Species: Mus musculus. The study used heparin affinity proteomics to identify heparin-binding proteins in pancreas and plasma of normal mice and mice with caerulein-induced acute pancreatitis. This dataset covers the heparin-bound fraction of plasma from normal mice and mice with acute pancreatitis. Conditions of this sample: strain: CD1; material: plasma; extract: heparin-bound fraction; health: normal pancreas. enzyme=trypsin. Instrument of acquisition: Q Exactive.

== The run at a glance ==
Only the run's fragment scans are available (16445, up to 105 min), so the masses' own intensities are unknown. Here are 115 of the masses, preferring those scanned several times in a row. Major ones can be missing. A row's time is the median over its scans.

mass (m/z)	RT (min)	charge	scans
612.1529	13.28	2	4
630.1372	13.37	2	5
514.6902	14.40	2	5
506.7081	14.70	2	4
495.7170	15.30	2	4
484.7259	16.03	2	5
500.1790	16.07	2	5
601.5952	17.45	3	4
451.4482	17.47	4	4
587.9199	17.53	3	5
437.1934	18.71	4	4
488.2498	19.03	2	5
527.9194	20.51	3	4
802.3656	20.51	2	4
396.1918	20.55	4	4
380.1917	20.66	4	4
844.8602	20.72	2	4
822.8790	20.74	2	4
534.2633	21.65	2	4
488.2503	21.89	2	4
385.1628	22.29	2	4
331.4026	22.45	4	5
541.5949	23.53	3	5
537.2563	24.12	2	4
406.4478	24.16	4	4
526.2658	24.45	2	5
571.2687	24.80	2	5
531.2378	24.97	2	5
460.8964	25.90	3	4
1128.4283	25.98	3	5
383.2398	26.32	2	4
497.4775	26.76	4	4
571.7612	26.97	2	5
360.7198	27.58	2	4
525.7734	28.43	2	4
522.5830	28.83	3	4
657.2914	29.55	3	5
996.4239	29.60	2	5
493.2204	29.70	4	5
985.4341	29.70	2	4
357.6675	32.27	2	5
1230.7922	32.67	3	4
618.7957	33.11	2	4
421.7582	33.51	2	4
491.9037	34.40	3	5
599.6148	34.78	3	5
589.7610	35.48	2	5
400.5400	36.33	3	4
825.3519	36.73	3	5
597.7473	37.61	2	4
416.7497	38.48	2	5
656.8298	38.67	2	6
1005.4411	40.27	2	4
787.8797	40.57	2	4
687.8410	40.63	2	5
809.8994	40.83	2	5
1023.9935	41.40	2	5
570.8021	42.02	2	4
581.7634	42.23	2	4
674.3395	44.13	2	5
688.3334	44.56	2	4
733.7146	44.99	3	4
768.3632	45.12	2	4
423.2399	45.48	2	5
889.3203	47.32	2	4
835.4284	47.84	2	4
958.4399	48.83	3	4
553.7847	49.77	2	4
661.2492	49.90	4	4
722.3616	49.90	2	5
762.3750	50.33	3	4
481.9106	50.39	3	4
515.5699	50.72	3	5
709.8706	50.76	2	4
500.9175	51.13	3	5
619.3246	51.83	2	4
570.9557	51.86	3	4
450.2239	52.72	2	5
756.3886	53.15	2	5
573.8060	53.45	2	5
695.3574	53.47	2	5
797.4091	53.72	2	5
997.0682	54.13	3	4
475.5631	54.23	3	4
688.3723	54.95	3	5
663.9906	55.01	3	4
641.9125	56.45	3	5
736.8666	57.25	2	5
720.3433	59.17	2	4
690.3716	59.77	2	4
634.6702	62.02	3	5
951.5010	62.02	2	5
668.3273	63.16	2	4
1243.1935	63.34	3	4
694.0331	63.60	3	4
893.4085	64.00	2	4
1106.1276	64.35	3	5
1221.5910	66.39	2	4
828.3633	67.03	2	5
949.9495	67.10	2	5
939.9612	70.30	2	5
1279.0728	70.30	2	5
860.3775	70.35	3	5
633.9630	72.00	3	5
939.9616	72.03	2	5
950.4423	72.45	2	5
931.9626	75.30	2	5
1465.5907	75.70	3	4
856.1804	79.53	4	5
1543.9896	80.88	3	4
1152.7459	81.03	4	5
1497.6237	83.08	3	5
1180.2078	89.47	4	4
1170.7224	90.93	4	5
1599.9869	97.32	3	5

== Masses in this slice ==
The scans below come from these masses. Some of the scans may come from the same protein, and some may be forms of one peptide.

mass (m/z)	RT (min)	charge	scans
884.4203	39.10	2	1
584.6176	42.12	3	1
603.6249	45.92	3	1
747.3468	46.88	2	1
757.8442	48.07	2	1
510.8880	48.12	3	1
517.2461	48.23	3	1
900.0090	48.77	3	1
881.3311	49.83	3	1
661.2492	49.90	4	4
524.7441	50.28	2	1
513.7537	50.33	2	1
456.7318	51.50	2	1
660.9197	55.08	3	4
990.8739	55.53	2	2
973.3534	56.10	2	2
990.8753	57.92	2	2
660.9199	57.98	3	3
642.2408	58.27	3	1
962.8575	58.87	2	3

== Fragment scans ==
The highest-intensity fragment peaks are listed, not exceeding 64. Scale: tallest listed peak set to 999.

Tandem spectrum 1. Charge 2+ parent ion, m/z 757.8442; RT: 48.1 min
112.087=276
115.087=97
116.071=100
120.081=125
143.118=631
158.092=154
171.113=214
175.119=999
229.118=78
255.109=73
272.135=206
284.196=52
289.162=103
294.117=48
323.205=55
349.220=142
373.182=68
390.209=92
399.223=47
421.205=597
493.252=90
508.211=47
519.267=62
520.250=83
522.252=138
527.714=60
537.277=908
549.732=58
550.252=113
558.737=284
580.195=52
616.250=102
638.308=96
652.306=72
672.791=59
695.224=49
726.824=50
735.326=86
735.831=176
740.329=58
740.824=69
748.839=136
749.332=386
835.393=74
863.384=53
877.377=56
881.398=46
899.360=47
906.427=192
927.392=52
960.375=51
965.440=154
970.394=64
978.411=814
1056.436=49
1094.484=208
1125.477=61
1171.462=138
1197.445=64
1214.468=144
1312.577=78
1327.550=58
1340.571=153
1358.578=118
Best match: GLIDEANQDFTNR, carrying a sodium ion in place of a proton (+21.982 Da) at an undetermined site
Estimated confidence: 90%
From: Fibrinogen alpha chain (Fga, E9PV24)
Annotation: imm R-NH3 = 112.087 | imm F = 120.081 | a2 = 143.118 | y1-NH3 = 158.092 | b2 = 171.113 | y1 = 175.119 | y2-NH3 = 272.135 | b3 = 284.196 | y2 = 289.162 | y3-NH3 = 373.182 | y3 = 390.209 | b4 = 421.205 | y4-H2O = 519.267 | y4-NH3 = 520.250 | a5 = 522.252 | y4 = 537.277 | b5 = 550.252 | y10 2+ = 616.250 | y5 = 652.306 | y11 2+ = 672.791 | b7 = 735.326 | precursor-H2O 2+ = 748.839 | precursor-NH3 2+ = 749.332 | a8 = 835.393 | b8 = 863.384 | y7-NH3 = 877.377 | y8 = 965.440 | b9 = 978.411 | y9 = 1094.484 | b10 = 1125.477 | y10-NH3 = 1214.468 | a12 = 1312.577 | y11-NH3 = 1327.550 | b12 = 1340.571

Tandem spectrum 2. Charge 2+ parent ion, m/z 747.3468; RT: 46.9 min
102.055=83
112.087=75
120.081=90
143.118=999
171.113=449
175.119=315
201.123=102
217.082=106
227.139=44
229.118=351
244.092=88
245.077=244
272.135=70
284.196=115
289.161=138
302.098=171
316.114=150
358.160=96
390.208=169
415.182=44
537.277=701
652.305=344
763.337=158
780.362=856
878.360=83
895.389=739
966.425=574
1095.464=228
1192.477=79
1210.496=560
Against scan 1, this peptide measures about 20.99 Da lighter. Shared peaks include scan 1's b2, b3, y1, y2, y3, y4 and y5.
Best match: GLIDEAN(deam)QDFTNR
Estimated confidence: 98%
From: Fibrinogen alpha chain (Fga, E9PV24)
Annotation: imm E = 102.055 | imm R-NH3 = 112.087 | imm F = 120.081 | a2 = 143.118 | b2 = 171.113 | y1 = 175.119 | internal ID-CO = 201.123 | internal DE-CO = 217.082 | internal ID = 229.118 | internal N(deam)Q = 244.092 | internal DE = 245.077 | y2-NH3 = 272.135 | b3 = 284.196 | y2 = 289.161 | internal DEA = 316.114 | internal IDE = 358.160 | y3 = 390.208 | y4 = 537.277 | y5 = 652.305 | y6-NH3 = 763.337 | y6 = 780.362 | y7-NH3 = 878.360 | y7 = 895.389 | y8 = 966.425 | y9 = 1095.464 | y10-H2O = 1192.477 | y10 = 1210.496

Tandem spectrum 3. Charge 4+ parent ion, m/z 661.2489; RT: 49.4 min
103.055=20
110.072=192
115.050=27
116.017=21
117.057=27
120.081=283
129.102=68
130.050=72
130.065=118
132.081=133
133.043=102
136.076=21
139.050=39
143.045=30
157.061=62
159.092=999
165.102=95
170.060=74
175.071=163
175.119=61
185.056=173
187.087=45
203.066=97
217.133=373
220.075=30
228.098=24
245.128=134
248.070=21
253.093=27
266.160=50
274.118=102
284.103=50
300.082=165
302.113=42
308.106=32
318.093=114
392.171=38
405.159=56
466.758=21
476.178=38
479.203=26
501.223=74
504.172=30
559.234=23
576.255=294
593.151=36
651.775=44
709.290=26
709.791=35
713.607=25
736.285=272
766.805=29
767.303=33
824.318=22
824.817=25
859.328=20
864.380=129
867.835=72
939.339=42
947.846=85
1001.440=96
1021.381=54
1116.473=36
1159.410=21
Best match: DSDWPFC(cam)SDDDWN(deam)HKC(cam)PSGC(cam)R
Estimated confidence: 98%
From: Fibrinogen alpha chain (Fga, E9PV24)
Annotation: imm H = 110.072 | imm F = 120.081 | imm C(cam) = 133.043 | imm W = 159.092 | a2 = 175.071 | y1 = 175.119 | b2-H2O = 185.056 | b2 = 203.066 | internal PF-CO = 217.133 | internal C(cam)S-CO = 220.075 | internal PF = 245.128 | internal C(cam)S = 248.070 | internal N(deam)H = 253.093 | internal HK = 266.160 | internal DW-CO = 274.118 | b3-H2O = 300.082 | internal DW = 302.113 | internal FC(cam) = 308.106 | b3 = 318.093 | y3 = 392.171 | internal PFC(cam) = 405.159 | a4 = 476.178 | y4 = 479.203 | y8 2+ = 501.223 | b4 = 504.172 | y5-NH3 = 559.234 | y5 = 576.255 | y10 2+ = 651.775 | y11 2+ = 709.290 | y11 2+ iso1 = 709.791 | y17 3+ = 713.607 | y6 = 736.285 | y12 2+ = 766.805 | y12 2+ iso1 = 767.303 | y13 2+ = 824.318 | y13 2+ iso1 = 824.817 | y7 = 864.380 | y14 2+ = 867.835 | y15-NH3 2+ = 939.339 | y15 2+ = 947.846 | y8 = 1001.440 | y16 2+ = 1021.381 | y9 = 1116.473

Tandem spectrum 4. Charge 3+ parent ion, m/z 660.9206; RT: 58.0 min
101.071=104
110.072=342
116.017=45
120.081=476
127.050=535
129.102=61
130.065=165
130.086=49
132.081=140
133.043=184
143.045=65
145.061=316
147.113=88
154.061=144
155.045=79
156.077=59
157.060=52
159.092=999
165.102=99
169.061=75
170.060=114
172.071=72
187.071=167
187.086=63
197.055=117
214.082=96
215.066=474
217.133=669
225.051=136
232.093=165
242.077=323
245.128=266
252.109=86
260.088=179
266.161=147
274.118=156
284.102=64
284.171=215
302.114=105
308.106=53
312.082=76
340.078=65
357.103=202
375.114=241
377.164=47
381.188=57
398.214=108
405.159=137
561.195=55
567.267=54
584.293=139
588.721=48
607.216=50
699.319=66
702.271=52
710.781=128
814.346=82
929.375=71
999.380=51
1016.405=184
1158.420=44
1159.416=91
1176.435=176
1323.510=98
Best match: (cam)-DSDWPFC(cam)SDDDWNHK
Estimated confidence: 70%
From: Fibrinogen alpha chain (Fga, E9PV24), if the peptide is right
Annotation: imm H = 110.072 | imm F = 120.081 | y1-H2O = 129.102 | y1-NH3 = 130.086 | imm C(cam) = 133.043 | a1 = 145.061 | y1 = 147.113 | imm W = 159.092 | internal PF-CO = 217.133 | a2 = 232.093 | b2-H2O = 242.077 | internal PF = 245.128 | internal NH = 252.109 | b2 = 260.088 | y2-H2O = 266.161 | internal DW-CO = 274.118 | y2 = 284.171 | internal DW = 302.114 | internal FC(cam) = 308.106 | b3-H2O = 357.103 | b3 = 375.114 | y3-NH3 = 381.188 | y3 = 398.214 | internal PFC(cam) = 405.159 | b4 = 561.195 | y4-NH3 = 567.267 | y4 = 584.293 | y9 2+ = 588.721 | internal PFC(cam)SD = 607.216 | y5 = 699.319 | y11-NH3 2+ = 702.271 | y11 2+ = 710.781 | y6 = 814.346 | y7 = 929.375 | y8-NH3 = 999.380 | y8 = 1016.405 | y9-H2O = 1158.420 | y9-NH3 = 1159.416 | y9 = 1176.435 | y10 = 1323.510

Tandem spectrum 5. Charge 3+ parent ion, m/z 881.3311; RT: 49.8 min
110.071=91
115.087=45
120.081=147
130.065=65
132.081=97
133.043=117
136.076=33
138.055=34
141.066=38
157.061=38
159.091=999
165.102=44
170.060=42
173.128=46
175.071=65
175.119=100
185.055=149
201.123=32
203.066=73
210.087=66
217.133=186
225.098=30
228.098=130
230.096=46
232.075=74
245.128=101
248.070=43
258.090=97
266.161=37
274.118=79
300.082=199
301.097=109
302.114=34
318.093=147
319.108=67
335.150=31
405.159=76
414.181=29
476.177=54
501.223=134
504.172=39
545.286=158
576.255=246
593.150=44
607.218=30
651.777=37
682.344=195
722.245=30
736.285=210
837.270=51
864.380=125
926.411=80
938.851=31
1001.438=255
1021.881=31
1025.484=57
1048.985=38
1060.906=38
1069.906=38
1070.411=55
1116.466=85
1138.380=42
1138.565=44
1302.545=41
Same neutral mass as scan 3, at another charge and at about the same time. The peaks in common include scan 3's y1, y5, y6, y7, y8, y8 2+, y9 and y10 2+.
Best match: DSDWPFC(cam)SDDDWN(deam)HKC(cam)PSGC(cam)R
Estimated confidence: 99%
From: Fibrinogen alpha chain (Fga, E9PV24)
Annotation: imm H = 110.071 | imm F = 120.081 | imm C(cam) = 133.043 | imm W = 159.091 | a2 = 175.071 | y1 = 175.119 | b2-H2O = 185.055 | b2 = 203.066 | internal PF-CO = 217.133 | internal C(cam)P-CO = 230.096 | internal PF = 245.128 | internal C(cam)S = 248.070 | internal C(cam)P = 258.090 | internal HK = 266.161 | internal DW-CO = 274.118 | b3-H2O = 300.082 | internal DW = 302.114 | b3 = 318.093 | y2 = 335.150 | internal PFC(cam) = 405.159 | a4 = 476.177 | y8 2+ = 501.223 | b4 = 504.172 | y5 = 576.255 | internal PFC(cam)SD = 607.218 | y10 2+ = 651.777 | internal PFC(cam)SDD = 722.245 | y6 = 736.285 | y7 = 864.380 | y15-H2O 2+ = 938.851 | y8 = 1001.438 | y17-H2O 2+ = 1060.906 | y17 2+ = 1069.906 | y17 2+ iso1 = 1070.411 | y9 = 1116.466 | y10 = 1302.545

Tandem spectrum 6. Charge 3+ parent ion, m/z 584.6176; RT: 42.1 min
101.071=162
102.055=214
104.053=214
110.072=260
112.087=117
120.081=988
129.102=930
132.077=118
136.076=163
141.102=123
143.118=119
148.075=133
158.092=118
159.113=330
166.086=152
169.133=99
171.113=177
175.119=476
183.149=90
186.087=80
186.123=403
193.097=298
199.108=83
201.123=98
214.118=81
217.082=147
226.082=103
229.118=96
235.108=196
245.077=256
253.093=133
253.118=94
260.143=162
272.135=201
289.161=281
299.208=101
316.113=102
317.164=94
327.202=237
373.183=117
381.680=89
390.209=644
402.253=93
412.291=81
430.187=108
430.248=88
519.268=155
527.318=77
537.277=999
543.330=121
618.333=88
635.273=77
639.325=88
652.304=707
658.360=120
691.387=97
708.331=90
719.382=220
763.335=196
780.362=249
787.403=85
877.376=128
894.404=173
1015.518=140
Compared with scan 1, the neutral mass is about 237.16 Da heavier. Shared peaks include that scan's y1, y2, y3, y4 and y5. Shifted by that mass: scan 1's b4 to 658.360 (b6 here), b5 to 787.403 (b7 here).
Best match: MKGLIDEANQDFTNR
Estimated confidence: 98%
From: Fibrinogen alpha chain (Fga, E9PV24)
Annotation: imm Q = 101.071 | imm E = 102.055 | imm M = 104.053 | imm R-NH3 = 112.087 | imm F = 120.081 | internal GL-CO = 143.118 | y1-NH3 = 158.092 | internal GL = 171.113 | y1 = 175.119 | internal AN = 186.087 | internal KG = 186.123 | internal ID-CO = 201.123 | internal DE-CO = 217.082 | internal ID = 229.118 | internal DE = 245.077 | b2 = 260.143 | y2-NH3 = 272.135 | y2 = 289.161 | internal KGL = 299.208 | internal DEA = 316.113 | b3 = 317.164 | y3-NH3 = 373.183 | y6-H2O 2+ = 381.680 | y3 = 390.209 | a4 = 402.253 | internal KGLI = 412.291 | b4 = 430.248 | y4-H2O = 519.268 | y4 = 537.277 | b5 = 543.330 | y5-NH3 = 635.273 | y5 = 652.304 | b6 = 658.360 | y6-NH3 = 763.335 | y6 = 780.362 | b7 = 787.403 | y7-NH3 = 877.376 | y7 = 894.404

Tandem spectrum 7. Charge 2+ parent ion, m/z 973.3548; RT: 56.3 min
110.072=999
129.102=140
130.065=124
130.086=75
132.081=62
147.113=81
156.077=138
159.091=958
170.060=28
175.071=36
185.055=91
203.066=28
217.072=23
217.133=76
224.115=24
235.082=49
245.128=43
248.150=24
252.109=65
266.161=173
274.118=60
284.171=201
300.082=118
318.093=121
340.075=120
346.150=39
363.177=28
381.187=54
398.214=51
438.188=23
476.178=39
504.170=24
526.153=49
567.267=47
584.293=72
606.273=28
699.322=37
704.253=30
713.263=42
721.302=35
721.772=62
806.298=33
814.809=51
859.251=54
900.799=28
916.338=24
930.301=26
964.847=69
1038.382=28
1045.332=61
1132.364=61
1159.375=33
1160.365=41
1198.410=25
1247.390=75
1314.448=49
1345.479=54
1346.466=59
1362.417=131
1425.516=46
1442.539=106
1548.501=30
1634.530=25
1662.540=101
Against scan 3, this peptide measures about 696.27 Da lighter. The peaks in common include that scan's b2, b3 and b4. Shifted by that mass, divided by the ion's charge: that scan's y13 2+ to 476.178 (y7 2+ here).
Best match: DSDWPFC(cam)SDDDWNHK and a sodium ion in place of a proton (+21.982 Da), position not fixed by the fragments
Estimated confidence: 90%
From: Fibrinogen alpha chain (Fga, E9PV24)
Annotation: imm H = 110.072 | y1-H2O = 129.102 | y1-NH3 = 130.086 | y1 = 147.113 | imm W = 159.091 | a2 = 175.071 | b2-H2O = 185.055 | b2 = 203.066 | internal PF-CO = 217.133 | internal NH-CO = 224.115 | internal PF = 245.128 | internal NH = 252.109 | y2-H2O = 266.161 | y2 = 284.171 | b3-H2O = 300.082 | b3 = 318.093 | internal SD(na)D = 340.075 | y3-NH3 = 381.187 | y3 = 398.214 | internal WNH = 438.188 | y7 2+ = 476.178 | b4 = 504.170 | y4-NH3 = 567.267 | y4 = 584.293 | y5 = 699.322 | y11-NH3 2+ = 713.263 | y11 2+ = 721.772 | y12-NH3 2+ = 806.298 | y12 2+ = 814.809 | precursor-NH3 2+ = 964.847 | y8 = 1038.382 | b9 = 1132.364 | y9 = 1198.410 | b10 = 1247.390 | y10 = 1345.479 | b11 = 1362.417 | y11-NH3 = 1425.516 | y11 = 1442.539 | b12 = 1548.501 | b13 = 1662.540

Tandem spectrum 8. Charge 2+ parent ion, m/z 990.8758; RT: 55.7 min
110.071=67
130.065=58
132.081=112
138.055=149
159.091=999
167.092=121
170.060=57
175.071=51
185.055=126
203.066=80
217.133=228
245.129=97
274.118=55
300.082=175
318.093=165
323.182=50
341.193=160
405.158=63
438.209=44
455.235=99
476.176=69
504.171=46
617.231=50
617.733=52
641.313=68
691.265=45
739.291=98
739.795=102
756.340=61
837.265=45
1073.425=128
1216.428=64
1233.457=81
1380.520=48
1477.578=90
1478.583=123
Against scan 7, the neutral mass is about 35.04 Da heavier. The peaks in common include that scan's b2, b3 and b4. Shifted by that mass, divided by the ion's charge: scan 7's y8 to 1073.425, y9 to 1233.457, y10 to 1380.520, y11 to 1477.578, y11 2+ to 739.291.
Best match: DSDWPFC(cam)SDDDWNH(cam)K
Estimated confidence: 75%
From: Fibrinogen alpha chain (Fga, E9PV24), if the peptide is right
Annotation: imm H = 110.071 | imm W = 159.091 | a2 = 175.071 | b2-H2O = 185.055 | b2 = 203.066 | internal PF-CO = 217.133 | internal PF = 245.129 | b3-H2O = 300.082 | b3 = 318.093 | y2-H2O = 323.182 | y2 = 341.193 | internal PFC(cam) = 405.158 | y3-NH3 = 438.209 | y3 = 455.235 | a4 = 476.176 | b4 = 504.171 | y9 2+ = 617.231 | y9 2+ iso1 = 617.733 | y4 = 641.313 | y11 2+ = 739.291 | y11 2+ iso1 = 739.795 | y5 = 756.340 | y8 = 1073.425 | y9-NH3 = 1216.428 | y9 = 1233.457 | y10 = 1380.520 | y11 = 1477.578 | y11 iso1 = 1478.583

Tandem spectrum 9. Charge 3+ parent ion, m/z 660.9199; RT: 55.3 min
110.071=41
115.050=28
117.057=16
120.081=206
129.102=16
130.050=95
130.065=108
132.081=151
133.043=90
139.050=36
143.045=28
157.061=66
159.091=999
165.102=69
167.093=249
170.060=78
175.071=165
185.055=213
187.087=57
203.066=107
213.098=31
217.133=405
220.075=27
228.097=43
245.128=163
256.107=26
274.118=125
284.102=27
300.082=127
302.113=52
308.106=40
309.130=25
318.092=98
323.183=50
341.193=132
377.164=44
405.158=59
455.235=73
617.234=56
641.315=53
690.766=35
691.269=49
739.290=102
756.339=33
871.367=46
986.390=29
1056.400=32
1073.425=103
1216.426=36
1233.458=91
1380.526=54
Relative to scan 7, the neutral mass is about 35.04 Da heavier. The peaks in common include that scan's b2 and b3. Shifted by that mass, divided by the ion's charge: that scan's y8 to 1073.425, y9 to 1233.458, y10 to 1380.526, y11 2+ to 739.290.
Best match: DSDWPFC(cam)SDDDWNH(cam)K
Estimated confidence: 75%
From: Fibrinogen alpha chain (Fga, E9PV24), if the peptide is right
Annotation: imm H = 110.071 | imm F = 120.081 | y1-H2O = 129.102 | imm C(cam) = 133.043 | imm W = 159.091 | a2 = 175.071 | b2-H2O = 185.055 | b2 = 203.066 | internal PF-CO = 217.133 | internal PF = 245.128 | internal DW-CO = 274.118 | b3-H2O = 300.082 | internal DW = 302.113 | internal FC(cam) = 308.106 | internal NH(cam) = 309.130 | b3 = 318.092 | y2-H2O = 323.183 | y2 = 341.193 | internal PFC(cam) = 405.158 | y3 = 455.235 | y9 2+ = 617.234 | y4 = 641.315 | y10 2+ = 690.766 | y10 2+ iso1 = 691.269 | y11 2+ = 739.290 | y5 = 756.339 | y6 = 871.367 | y7 = 986.390 | y8-NH3 = 1056.400 | y8 = 1073.425 | y9-NH3 = 1216.426 | y9 = 1233.458 | y10 = 1380.526

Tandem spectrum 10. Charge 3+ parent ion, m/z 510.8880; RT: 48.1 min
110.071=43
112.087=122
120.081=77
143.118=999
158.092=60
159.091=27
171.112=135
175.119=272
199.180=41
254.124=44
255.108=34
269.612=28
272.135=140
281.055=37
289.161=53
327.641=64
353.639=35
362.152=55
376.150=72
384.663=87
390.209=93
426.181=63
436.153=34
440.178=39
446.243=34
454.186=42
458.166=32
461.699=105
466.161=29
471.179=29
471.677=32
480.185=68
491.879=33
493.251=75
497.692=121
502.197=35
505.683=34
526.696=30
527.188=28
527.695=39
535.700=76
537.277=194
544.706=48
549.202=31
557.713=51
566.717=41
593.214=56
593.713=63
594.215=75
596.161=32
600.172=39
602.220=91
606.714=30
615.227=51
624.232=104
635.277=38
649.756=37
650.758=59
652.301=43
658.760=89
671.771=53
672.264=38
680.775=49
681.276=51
Against scan 1, this peptide measures about 15.97 Da heavier. Recurring here: that scan's b2, y1, y2, y3, y4 and y5. Moved by the same mass, divided by the ion's charge: scan 1's y10 2+ to 624.232, y11 2+ to 680.775.
Best match: GLIDEANQDFTNR with a calcium ion in place of two protons (+37.947 Da) (unlocalised)
Estimated confidence: 90%
From: Fibrinogen alpha chain (Fga, E9PV24)
Annotation: imm R-NH3 = 112.087 | imm F = 120.081 | a2 = 143.118 | y1-NH3 = 158.092 | b2 = 171.112 | y1 = 175.119 | y2-NH3 = 272.135 | y2 = 289.161 | y3 = 390.209 | y11 3+ = 454.186 | y12 3+ = 491.879 | y4 = 537.277 | y9-H2O 2+ = 557.713 | y9 2+ = 566.717 | y10-H2O 2+ = 615.227 | y10 2+ = 624.232 | y5-NH3 = 635.277 | y5 = 652.301 | y11-H2O 2+ = 671.771 | y11-NH3 2+ = 672.264 | y11 2+ = 680.775 | y11 2+ iso1 = 681.276

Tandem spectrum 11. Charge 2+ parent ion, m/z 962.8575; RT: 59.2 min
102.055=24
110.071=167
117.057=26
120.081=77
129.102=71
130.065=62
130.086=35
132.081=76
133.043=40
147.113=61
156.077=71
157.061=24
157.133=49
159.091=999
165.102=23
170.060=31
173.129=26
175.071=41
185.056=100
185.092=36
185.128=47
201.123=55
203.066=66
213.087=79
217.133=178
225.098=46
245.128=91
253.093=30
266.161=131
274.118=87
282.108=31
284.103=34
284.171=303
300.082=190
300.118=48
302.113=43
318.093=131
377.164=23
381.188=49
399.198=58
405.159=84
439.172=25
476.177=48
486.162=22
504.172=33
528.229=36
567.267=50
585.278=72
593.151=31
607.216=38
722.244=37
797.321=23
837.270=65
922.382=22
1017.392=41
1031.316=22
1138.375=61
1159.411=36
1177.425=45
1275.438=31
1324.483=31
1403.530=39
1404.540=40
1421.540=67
Relative to scan 3, this peptide measures about 717.27 Da lighter. The peaks in common include scan 3's b2, b3 and b4. Moved by the same mass: that scan's y7 to 147.113 (y1 here), y8 to 284.171 (y2 here), y9 to 399.198 (y3 here).
Best match: DSDWPFC(cam)SDDDWN(deam)HK
Estimated confidence: 99%
From: Fibrinogen alpha chain (Fga, E9PV24)
Annotation: imm H = 110.071 | imm F = 120.081 | y1-H2O = 129.102 | y1-NH3 = 130.086 | imm C(cam) = 133.043 | y1 = 147.113 | imm W = 159.091 | a2 = 175.071 | b2-H2O = 185.056 | b2 = 203.066 | internal PF-CO = 217.133 | internal N(deam)H-CO = 225.098 | internal PF = 245.128 | internal N(deam)H = 253.093 | y2-H2O = 266.161 | internal DW-CO = 274.118 | y2 = 284.171 | b3-H2O = 300.082 | internal DW = 302.113 | b3 = 318.093 | y3-H2O = 381.188 | y3 = 399.198 | internal PFC(cam) = 405.159 | internal WN(deam)H = 439.172 | a4 = 476.177 | b4-H2O = 486.162 | b4 = 504.172 | y4-H2O = 567.267 | y4 = 585.278 | internal PFC(cam)SD = 607.216 | internal PFC(cam)SDD = 722.244 | y6-H2O = 797.321 | y8 = 1017.392 | y9-H2O = 1159.411 | y9 = 1177.425 | y10 = 1324.483 | y11-H2O = 1403.530 | y11-H2O iso1 = 1404.540 | y11 = 1421.540

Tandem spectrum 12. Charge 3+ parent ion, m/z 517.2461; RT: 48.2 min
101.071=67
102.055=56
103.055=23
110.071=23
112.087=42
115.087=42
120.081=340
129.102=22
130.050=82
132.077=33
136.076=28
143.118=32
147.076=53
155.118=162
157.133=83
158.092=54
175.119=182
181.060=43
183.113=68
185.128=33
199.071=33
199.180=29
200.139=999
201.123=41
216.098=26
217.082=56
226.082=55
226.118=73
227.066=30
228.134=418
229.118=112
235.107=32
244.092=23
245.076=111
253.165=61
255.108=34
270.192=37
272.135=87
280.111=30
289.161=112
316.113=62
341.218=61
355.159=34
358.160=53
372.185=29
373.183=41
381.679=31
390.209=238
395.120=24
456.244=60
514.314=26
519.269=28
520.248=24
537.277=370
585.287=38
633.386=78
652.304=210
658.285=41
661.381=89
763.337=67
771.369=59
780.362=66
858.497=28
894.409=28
Compared with scan 10, the neutral mass is about 19.07 Da heavier. The peaks in common include that scan's y1, y2, y3, y4 and y5.
Best match: (cam)-GLIDEANQDFTNR
Estimated confidence: 70%
From: Fibrinogen alpha chain (Fga, E9PV24), if the peptide is right
Annotation: imm Q = 101.071 | imm E = 102.055 | imm R-NH3 = 112.087 | imm F = 120.081 | y1-NH3 = 158.092 | y1 = 175.119 | a2 = 200.139 | internal ID-CO = 201.123 | internal TN = 216.098 | internal DE-CO = 217.082 | internal DE-H2O = 227.066 | b2 = 228.134 | internal ID = 229.118 | internal QD = 244.092 | internal DE = 245.076 | y2-NH3 = 272.135 | y2 = 289.161 | internal DEA = 316.113 | b3 = 341.218 | internal IDE = 358.160 | y3-NH3 = 373.183 | y6-H2O 2+ = 381.679 | y3 = 390.209 | b4 = 456.244 | y4-H2O = 519.269 | y4-NH3 = 520.248 | y4 = 537.277 | b5 = 585.287 | y5 = 652.304 | y6-NH3 = 763.337 | y6 = 780.362 | y7 = 894.409

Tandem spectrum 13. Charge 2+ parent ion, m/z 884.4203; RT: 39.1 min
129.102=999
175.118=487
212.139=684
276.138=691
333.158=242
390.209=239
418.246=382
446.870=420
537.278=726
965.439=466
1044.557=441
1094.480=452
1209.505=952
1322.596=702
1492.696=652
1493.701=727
Relative to scan 6, this peptide measures about 16.00 Da heavier. The peaks in common include that scan's y1, y3 and y4. Shifted by that mass: that scan's b2 to 276.138, b3 to 333.158.
Best match: M(ox)KGLIDEANQDFTNR
Estimated confidence: 99%
From: Fibrinogen alpha chain (Fga, E9PV24)
Annotation: y1 = 175.118 | b2-CH4SO = 212.139 | b2 = 276.138 | b3 = 333.158 | y3 = 390.209 | y4 = 537.278 | y8 = 965.439 | y9 = 1094.480 | y10 = 1209.505 | y11 = 1322.596 | y13 = 1492.696 | y13 iso1 = 1493.701

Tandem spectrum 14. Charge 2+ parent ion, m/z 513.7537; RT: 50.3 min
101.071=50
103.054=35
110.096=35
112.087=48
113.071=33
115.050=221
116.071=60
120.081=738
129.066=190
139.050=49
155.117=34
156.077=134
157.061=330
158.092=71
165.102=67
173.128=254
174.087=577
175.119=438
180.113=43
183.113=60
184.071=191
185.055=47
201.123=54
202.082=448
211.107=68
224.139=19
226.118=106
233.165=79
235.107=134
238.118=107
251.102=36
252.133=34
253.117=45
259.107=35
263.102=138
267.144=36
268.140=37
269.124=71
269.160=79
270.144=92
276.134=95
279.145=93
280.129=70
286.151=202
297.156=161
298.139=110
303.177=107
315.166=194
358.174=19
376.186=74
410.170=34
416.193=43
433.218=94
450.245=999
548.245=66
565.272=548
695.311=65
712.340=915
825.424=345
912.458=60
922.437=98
Best match: NSLFDFQR
Estimated confidence: 99%
From: Fibrinogen alpha chain (Fga, E9PV24)
Annotation: imm Q = 101.071 | imm R-NH3 = 112.087 | imm F = 120.081 | y1-NH3 = 158.092 | internal SL-CO = 173.128 | a2 = 174.087 | y1 = 175.119 | internal SL-H2O = 183.113 | b2-H2O = 184.071 | b2-NH3 = 185.055 | internal SL = 201.123 | b2 = 202.082 | internal FD-CO = 235.107 | internal FD = 263.102 | internal FQ = 276.134 | y2-NH3 = 286.151 | b3-H2O = 297.156 | b3-NH3 = 298.139 | y2 = 303.177 | b3 = 315.166 | internal LFD = 376.186 | internal FDF = 410.170 | y3-NH3 = 433.218 | y3 = 450.245 | y4-NH3 = 548.245 | y4 = 565.272 | y5-NH3 = 695.311 | y5 = 712.340 | y6 = 825.424 | y7 = 912.458

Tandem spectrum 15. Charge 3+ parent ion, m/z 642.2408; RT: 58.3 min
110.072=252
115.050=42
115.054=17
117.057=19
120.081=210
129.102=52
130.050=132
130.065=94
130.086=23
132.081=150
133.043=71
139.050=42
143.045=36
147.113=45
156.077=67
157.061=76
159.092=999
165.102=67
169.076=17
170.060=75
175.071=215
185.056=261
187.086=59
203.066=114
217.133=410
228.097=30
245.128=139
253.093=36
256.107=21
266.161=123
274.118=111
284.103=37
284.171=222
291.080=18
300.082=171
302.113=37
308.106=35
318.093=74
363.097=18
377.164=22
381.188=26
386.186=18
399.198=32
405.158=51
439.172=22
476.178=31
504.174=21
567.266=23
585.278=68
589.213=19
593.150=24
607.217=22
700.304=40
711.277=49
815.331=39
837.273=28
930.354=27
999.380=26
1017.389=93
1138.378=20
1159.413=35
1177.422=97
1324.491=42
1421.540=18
Same neutral mass as scan 11, at another charge. Shared peaks include scan 11's y1, y2, y3, y4, y8, y9, y10 and y11.
Best match: DSDWPFC(cam)SDDDWN(deam)HK
Estimated confidence: 99%
From: Fibrinogen alpha chain (Fga, E9PV24)
Annotation: imm H = 110.072 | imm F = 120.081 | y1-H2O = 129.102 | y1-NH3 = 130.086 | imm C(cam) = 133.043 | y1 = 147.113 | imm W = 159.092 | a2 = 175.071 | b2-H2O = 185.056 | b2 = 203.066 | internal PF-CO = 217.133 | internal PF = 245.128 | internal N(deam)H = 253.093 | y2-H2O = 266.161 | internal DW-CO = 274.118 | y2 = 284.171 | b3-H2O = 300.082 | internal DW = 302.113 | internal FC(cam) = 308.106 | b3 = 318.093 | internal C(cam)SD = 363.097 | y3-H2O = 381.188 | y3 = 399.198 | internal PFC(cam) = 405.158 | internal WN(deam)H = 439.172 | a4 = 476.178 | b4 = 504.174 | y4-H2O = 567.266 | y4 = 585.278 | y9 2+ = 589.213 | internal PFC(cam)SD = 607.217 | y5 = 700.304 | y11 2+ = 711.277 | y6 = 815.331 | y7 = 930.354 | y8-H2O = 999.380 | y8 = 1017.389 | y9-H2O = 1159.413 | y9 = 1177.422 | y10 = 1324.491 | y11 = 1421.540

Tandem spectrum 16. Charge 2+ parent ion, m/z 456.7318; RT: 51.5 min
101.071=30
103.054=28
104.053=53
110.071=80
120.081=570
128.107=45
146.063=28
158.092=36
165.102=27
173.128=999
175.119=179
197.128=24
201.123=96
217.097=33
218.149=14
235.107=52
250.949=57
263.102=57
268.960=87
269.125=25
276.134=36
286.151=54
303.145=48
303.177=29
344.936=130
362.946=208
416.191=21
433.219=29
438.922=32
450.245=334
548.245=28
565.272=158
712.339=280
Against scan 14, this peptide measures about 114.04 Da lighter. Shared peaks include scan 14's y1, y2, y3, y4 and y5. Moved by the same mass: scan 14's b3 to 201.123 (b2 here).
Best match: SLFDFQR
Estimated confidence: 99%
From: Fibrinogen alpha chain (Fga, E9PV24)
Annotation: imm Q = 101.071 | imm F = 120.081 | y1-NH3 = 158.092 | a2 = 173.128 | y1 = 175.119 | b2 = 201.123 | internal FD-CO = 235.107 | internal FD = 263.102 | internal FQ = 276.134 | y2-NH3 = 286.151 | y2 = 303.177 | y3-NH3 = 433.219 | y3 = 450.245 | y4-NH3 = 548.245 | y4 = 565.272 | y5 = 712.339

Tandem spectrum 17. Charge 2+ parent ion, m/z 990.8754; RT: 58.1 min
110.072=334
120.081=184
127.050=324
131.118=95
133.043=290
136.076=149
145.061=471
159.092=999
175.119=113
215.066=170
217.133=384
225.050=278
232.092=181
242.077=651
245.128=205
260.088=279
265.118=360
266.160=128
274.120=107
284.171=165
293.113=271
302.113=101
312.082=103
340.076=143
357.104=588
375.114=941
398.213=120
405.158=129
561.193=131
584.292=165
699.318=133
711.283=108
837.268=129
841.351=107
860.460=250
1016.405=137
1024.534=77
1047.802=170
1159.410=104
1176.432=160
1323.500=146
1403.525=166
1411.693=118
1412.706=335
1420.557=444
Relative to scan 7, the neutral mass is about 35.04 Da heavier. The peaks in common include that scan's y2, y3, y4 and y5.
Best match: (cam)-DSDWPFC(cam)SDDDWNHK
Estimated confidence: 70%
From: Fibrinogen alpha chain (Fga, E9PV24), if the peptide is right
Annotation: imm H = 110.072 | imm F = 120.081 | imm C(cam) = 133.043 | a1 = 145.061 | imm W = 159.092 | internal PF-CO = 217.133 | a2 = 232.092 | b2-H2O = 242.077 | internal PF = 245.128 | b2 = 260.088 | y2-H2O = 266.160 | internal DW-CO = 274.120 | y2 = 284.171 | internal DW = 302.113 | b3-H2O = 357.104 | b3 = 375.114 | y3 = 398.213 | internal PFC(cam) = 405.158 | b4 = 561.193 | y4 = 584.292 | y5 = 699.318 | y8 = 1016.405 | y9-NH3 = 1159.410 | y9 = 1176.432 | y10 = 1323.500 | y11-NH3 = 1403.525 | y11 = 1420.557

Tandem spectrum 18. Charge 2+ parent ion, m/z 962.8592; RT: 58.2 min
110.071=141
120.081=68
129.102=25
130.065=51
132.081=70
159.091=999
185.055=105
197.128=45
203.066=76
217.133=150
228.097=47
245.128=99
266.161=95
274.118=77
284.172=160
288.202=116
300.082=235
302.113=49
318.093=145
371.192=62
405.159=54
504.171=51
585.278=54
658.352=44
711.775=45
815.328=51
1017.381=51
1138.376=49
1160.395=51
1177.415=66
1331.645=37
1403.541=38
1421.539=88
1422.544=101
Same neutral mass as scan 15, at another charge and at about the same time. Shared peaks include that scan's b3, b4, y2, y4, y6, y8, y9 and y11.
Best match: DSDWPFC(cam)SDDDWN(deam)HK
Estimated confidence: 98%
From: Fibrinogen alpha chain (Fga, E9PV24)
Annotation: imm H = 110.071 | imm F = 120.081 | y1-H2O = 129.102 | imm W = 159.091 | b2-H2O = 185.055 | b2 = 203.066 | internal PF-CO = 217.133 | internal PF = 245.128 | y2-H2O = 266.161 | internal DW-CO = 274.118 | y2 = 284.172 | b3-H2O = 300.082 | internal DW = 302.113 | b3 = 318.093 | internal PFC(cam) = 405.159 | b4 = 504.171 | y4 = 585.278 | y6 = 815.328 | y8 = 1017.381 | y9-NH3 = 1160.395 | y9 = 1177.415 | y11-H2O = 1403.541 | y11 = 1421.539 | y11 iso1 = 1422.544

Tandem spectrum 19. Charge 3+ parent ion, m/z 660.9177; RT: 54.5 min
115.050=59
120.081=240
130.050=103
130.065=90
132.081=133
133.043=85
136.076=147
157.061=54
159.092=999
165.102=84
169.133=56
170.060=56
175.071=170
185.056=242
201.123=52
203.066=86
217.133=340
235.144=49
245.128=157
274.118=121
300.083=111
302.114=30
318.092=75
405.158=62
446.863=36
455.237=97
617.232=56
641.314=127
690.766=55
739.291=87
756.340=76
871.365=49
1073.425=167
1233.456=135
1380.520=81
Compared with scan 7, this peptide measures about 35.04 Da heavier. The peaks in common include scan 7's b2 and b3. Moved by the same mass, divided by the ion's charge: that scan's y8 to 1073.425, y9 to 1233.456, y10 to 1380.520, y11 2+ to 739.291.
Best match: DSDWPFC(cam)SDDDWNH(cam)K
Estimated confidence: 70%
From: Fibrinogen alpha chain (Fga, E9PV24), if the peptide is right
Annotation: imm F = 120.081 | imm C(cam) = 133.043 | imm W = 159.092 | a2 = 175.071 | b2-H2O = 185.056 | b2 = 203.066 | internal PF-CO = 217.133 | internal PF = 245.128 | internal DW-CO = 274.118 | b3-H2O = 300.083 | internal DW = 302.114 | b3 = 318.092 | internal PFC(cam) = 405.158 | y3 = 455.237 | y9 2+ = 617.232 | y4 = 641.314 | y10 2+ = 690.766 | y11 2+ = 739.291 | y5 = 756.340 | y6 = 871.365 | y8 = 1073.425 | y9 = 1233.456 | y10 = 1380.520

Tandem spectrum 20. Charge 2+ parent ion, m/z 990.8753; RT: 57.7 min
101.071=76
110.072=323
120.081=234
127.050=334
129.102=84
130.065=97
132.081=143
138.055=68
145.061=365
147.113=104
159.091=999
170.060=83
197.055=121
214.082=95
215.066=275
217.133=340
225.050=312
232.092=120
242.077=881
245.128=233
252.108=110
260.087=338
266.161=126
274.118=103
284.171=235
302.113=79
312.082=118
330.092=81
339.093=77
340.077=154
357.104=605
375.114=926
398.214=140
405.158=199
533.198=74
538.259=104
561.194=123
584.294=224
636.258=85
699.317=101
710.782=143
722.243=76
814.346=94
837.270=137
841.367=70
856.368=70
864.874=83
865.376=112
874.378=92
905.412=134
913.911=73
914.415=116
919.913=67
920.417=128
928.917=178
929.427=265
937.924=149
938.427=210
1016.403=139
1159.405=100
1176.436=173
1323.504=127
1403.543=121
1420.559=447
Compared with scan 7, this peptide measures about 35.04 Da heavier. Shared peaks include scan 7's y1, y2, y3, y4 and y5.
Best match: (cam)-DSDWPFC(cam)SDDDWNHK
Estimated confidence: 75%
From: Fibrinogen alpha chain (Fga, E9PV24), if the peptide is right
Annotation: imm H = 110.072 | imm F = 120.081 | y1-H2O = 129.102 | a1 = 145.061 | y1 = 147.113 | imm W = 159.091 | internal PF-CO = 217.133 | a2 = 232.092 | b2-H2O = 242.077 | internal PF = 245.128 | internal NH = 252.108 | b2 = 260.087 | y2-H2O = 266.161 | internal DW-CO = 274.118 | y2 = 284.171 | internal DW = 302.113 | b3-H2O = 357.104 | b3 = 375.114 | y3 = 398.214 | internal PFC(cam) = 405.158 | a4 = 533.198 | b4 = 561.194 | y4 = 584.294 | y5 = 699.317 | y11 2+ = 710.782 | internal PFC(cam)SDD = 722.243 | y6 = 814.346 | y8 = 1016.403 | y9-NH3 = 1159.405 | y9 = 1176.436 | y10 = 1323.504 | y11-NH3 = 1403.543 | y11 = 1420.559

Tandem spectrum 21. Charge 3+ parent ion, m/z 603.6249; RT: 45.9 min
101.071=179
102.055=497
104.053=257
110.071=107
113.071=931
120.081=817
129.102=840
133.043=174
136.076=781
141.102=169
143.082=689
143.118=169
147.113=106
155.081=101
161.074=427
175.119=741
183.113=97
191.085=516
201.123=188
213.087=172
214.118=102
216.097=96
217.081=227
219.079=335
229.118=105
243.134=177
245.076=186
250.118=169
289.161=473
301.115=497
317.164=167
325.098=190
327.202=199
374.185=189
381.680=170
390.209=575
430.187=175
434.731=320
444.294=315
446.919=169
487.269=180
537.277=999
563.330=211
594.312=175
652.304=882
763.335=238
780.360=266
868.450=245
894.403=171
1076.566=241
Compared with scan 6, the neutral mass is about 57.02 Da heavier. Shared peaks include that scan's y1, y2, y3, y4, y5, y6 and y7. Moved by the same mass: scan 6's b2 to 317.164, b3 to 374.185, b4 to 487.269.
Best match: (cam)-MKGLIDEANQDFTNR
Estimated confidence: 70%
From: Fibrinogen alpha chain (Fga, E9PV24), if the peptide is right
Annotation: imm Q = 101.071 | imm E = 102.055 | imm M = 104.053 | imm F = 120.081 | a1 = 161.074 | y1 = 175.119 | y2 = 289.161 | b2 = 317.164 | b3 = 374.185 | y6-H2O 2+ = 381.680 | y3 = 390.209 | b4 = 487.269 | y4 = 537.277 | y5 = 652.304 | y6-NH3 = 763.335 | y6 = 780.360 | y7 = 894.403

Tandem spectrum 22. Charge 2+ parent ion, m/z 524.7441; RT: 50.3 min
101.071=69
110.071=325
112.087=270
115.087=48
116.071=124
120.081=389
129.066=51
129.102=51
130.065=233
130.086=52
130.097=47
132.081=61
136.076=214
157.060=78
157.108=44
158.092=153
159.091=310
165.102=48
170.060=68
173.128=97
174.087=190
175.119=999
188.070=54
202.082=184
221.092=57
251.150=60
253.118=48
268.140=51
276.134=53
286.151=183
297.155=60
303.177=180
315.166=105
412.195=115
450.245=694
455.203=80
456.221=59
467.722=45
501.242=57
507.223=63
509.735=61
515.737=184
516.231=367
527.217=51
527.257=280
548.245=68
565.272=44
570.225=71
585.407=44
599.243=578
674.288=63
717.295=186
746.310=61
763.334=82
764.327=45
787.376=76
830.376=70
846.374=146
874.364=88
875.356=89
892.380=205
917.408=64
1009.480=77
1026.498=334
Relative to scan 14, this peptide measures about 21.98 Da heavier. Shared peaks include scan 14's b2, b3, y1, y2 and y3.
Best match: NSLFDFQR, carrying a sodium ion in place of a proton (+21.982 Da) at an undetermined site
Estimated confidence: 90%
From: Fibrinogen alpha chain (Fga, E9PV24)
Annotation: imm Q = 101.071 | imm R-NH3 = 112.087 | imm F = 120.081 | y1-H2O = 157.108 | y1-NH3 = 158.092 | a2 = 174.087 | y1 = 175.119 | b2 = 202.082 | internal FQ = 276.134 | y2-NH3 = 286.151 | b3-H2O = 297.155 | y2 = 303.177 | b3 = 315.166 | y3 = 450.245 | y7 2+ = 467.722 | precursor-H2O 2+ = 515.737 | precursor-NH3 2+ = 516.231 | y4-NH3 = 570.225 | b5 = 599.243 | y5-NH3 = 717.295 | b6 = 746.310 | y6-NH3 = 830.376 | a7 = 846.374 | b7 = 874.364 | y7-NH3 = 917.408

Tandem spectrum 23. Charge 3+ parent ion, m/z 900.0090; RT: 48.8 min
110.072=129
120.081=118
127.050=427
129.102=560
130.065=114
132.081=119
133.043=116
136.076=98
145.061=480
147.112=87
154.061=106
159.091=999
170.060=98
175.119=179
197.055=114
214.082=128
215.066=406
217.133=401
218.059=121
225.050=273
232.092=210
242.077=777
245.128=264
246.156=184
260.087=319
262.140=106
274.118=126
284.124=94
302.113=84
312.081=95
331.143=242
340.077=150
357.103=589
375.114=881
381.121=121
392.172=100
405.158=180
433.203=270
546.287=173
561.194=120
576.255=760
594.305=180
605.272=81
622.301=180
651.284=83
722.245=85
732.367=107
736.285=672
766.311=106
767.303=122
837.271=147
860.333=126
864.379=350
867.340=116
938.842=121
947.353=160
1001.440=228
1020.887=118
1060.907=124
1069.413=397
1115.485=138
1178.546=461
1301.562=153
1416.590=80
Relative to scan 5, this peptide measures about 56.03 Da heavier. Shared peaks include scan 5's y1, y5, y6, y7 and y8.
Best match: (cam)-DSDWPFC(cam)SDDDWNHKC(cam)PSGC(cam)R
Estimated confidence: 75%
From: Fibrinogen alpha chain (Fga, E9PV24), if the peptide is right
Annotation: imm H = 110.072 | imm F = 120.081 | imm C(cam) = 133.043 | a1 = 145.061 | imm W = 159.091 | y1 = 175.119 | internal PF-CO = 217.133 | internal GC(cam) = 218.059 | a2 = 232.092 | b2-H2O = 242.077 | internal PF = 245.128 | b2 = 260.087 | internal DW-CO = 274.118 | internal DW = 302.113 | b3-H2O = 357.103 | b3 = 375.114 | y3 = 392.172 | internal PFC(cam) = 405.158 | b4 = 561.194 | y5 = 576.255 | y10 2+ = 651.284 | internal PFC(cam)SDD = 722.245 | y6 = 736.285 | y12 2+ = 766.311 | y7 = 864.379 | y14 2+ = 867.340 | y15-NH3 2+ = 938.842 | y15 2+ = 947.353 | y8 = 1001.440 | y16 2+ = 1020.887 | y17-NH3 2+ = 1060.907 | y17 2+ = 1069.413 | y9 = 1115.485 | y10 = 1301.562 | y11 = 1416.590

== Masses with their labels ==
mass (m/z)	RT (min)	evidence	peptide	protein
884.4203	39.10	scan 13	M(ox)KGLIDEANQDFTNR	Fga
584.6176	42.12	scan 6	MKGLIDEANQDFTNR	Fga
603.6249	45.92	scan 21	(cam)-MKGLIDEANQDFTNR (uncertain)	Fga, if the peptide is right
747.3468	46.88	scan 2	GLIDEAN(deam)QDFTNR	Fga
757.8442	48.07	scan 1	GLIDEANQDFTNR with a sodium ion in place of a proton (+21.982 Da) (unlocalised)	Fga
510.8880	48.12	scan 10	GLIDEANQDFTNR and a calcium ion in place of two protons (+37.947 Da), position not fixed by the fragments	Fga
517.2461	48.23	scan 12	(cam)-GLIDEANQDFTNR (uncertain)	Fga, if the peptide is right
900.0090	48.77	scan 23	(cam)-DSDWPFC(cam)SDDDWNHKC(cam)PSGC(cam)R (uncertain)	Fga, if the peptide is right
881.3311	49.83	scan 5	DSDWPFC(cam)SDDDWN(deam)HKC(cam)PSGC(cam)R	Fga
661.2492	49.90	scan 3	DSDWPFC(cam)SDDDWN(deam)HKC(cam)PSGC(cam)R	Fga
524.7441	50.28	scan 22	NSLFDFQR and a sodium ion in place of a proton (+21.982 Da), position not fixed by the fragments	Fga
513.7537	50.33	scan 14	NSLFDFQR	Fga
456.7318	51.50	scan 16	SLFDFQR	Fga
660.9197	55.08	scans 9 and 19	DSDWPFC(cam)SDDDWNH(cam)K (uncertain)	Fga, if the peptide is right
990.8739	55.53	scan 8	DSDWPFC(cam)SDDDWNH(cam)K (uncertain)	Fga, if the peptide is right
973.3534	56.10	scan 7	DSDWPFC(cam)SDDDWNHK with a sodium ion in place of a proton (+21.982 Da) (unlocalised)	Fga
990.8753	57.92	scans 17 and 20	(cam)-DSDWPFC(cam)SDDDWNHK (uncertain)	Fga, if the peptide is right
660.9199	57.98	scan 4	(cam)-DSDWPFC(cam)SDDDWNHK (uncertain)	Fga, if the peptide is right
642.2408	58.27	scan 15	DSDWPFC(cam)SDDDWN(deam)HK	Fga
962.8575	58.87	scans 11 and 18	DSDWPFC(cam)SDDDWN(deam)HK	Fga

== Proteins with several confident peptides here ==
- Scans 1, 2, 3, 5, 6, 7, 10, 11, 13, 14, 15, 16, 18 and 22: 6 peptides of Fibrinogen alpha chain (Fga, E9PV24). These scans cover residues 50-85 and 91-98 of its 789 residues. Scans 4, 8, 9, 12, 17, 19, 20, 21 and 23 may belong here too.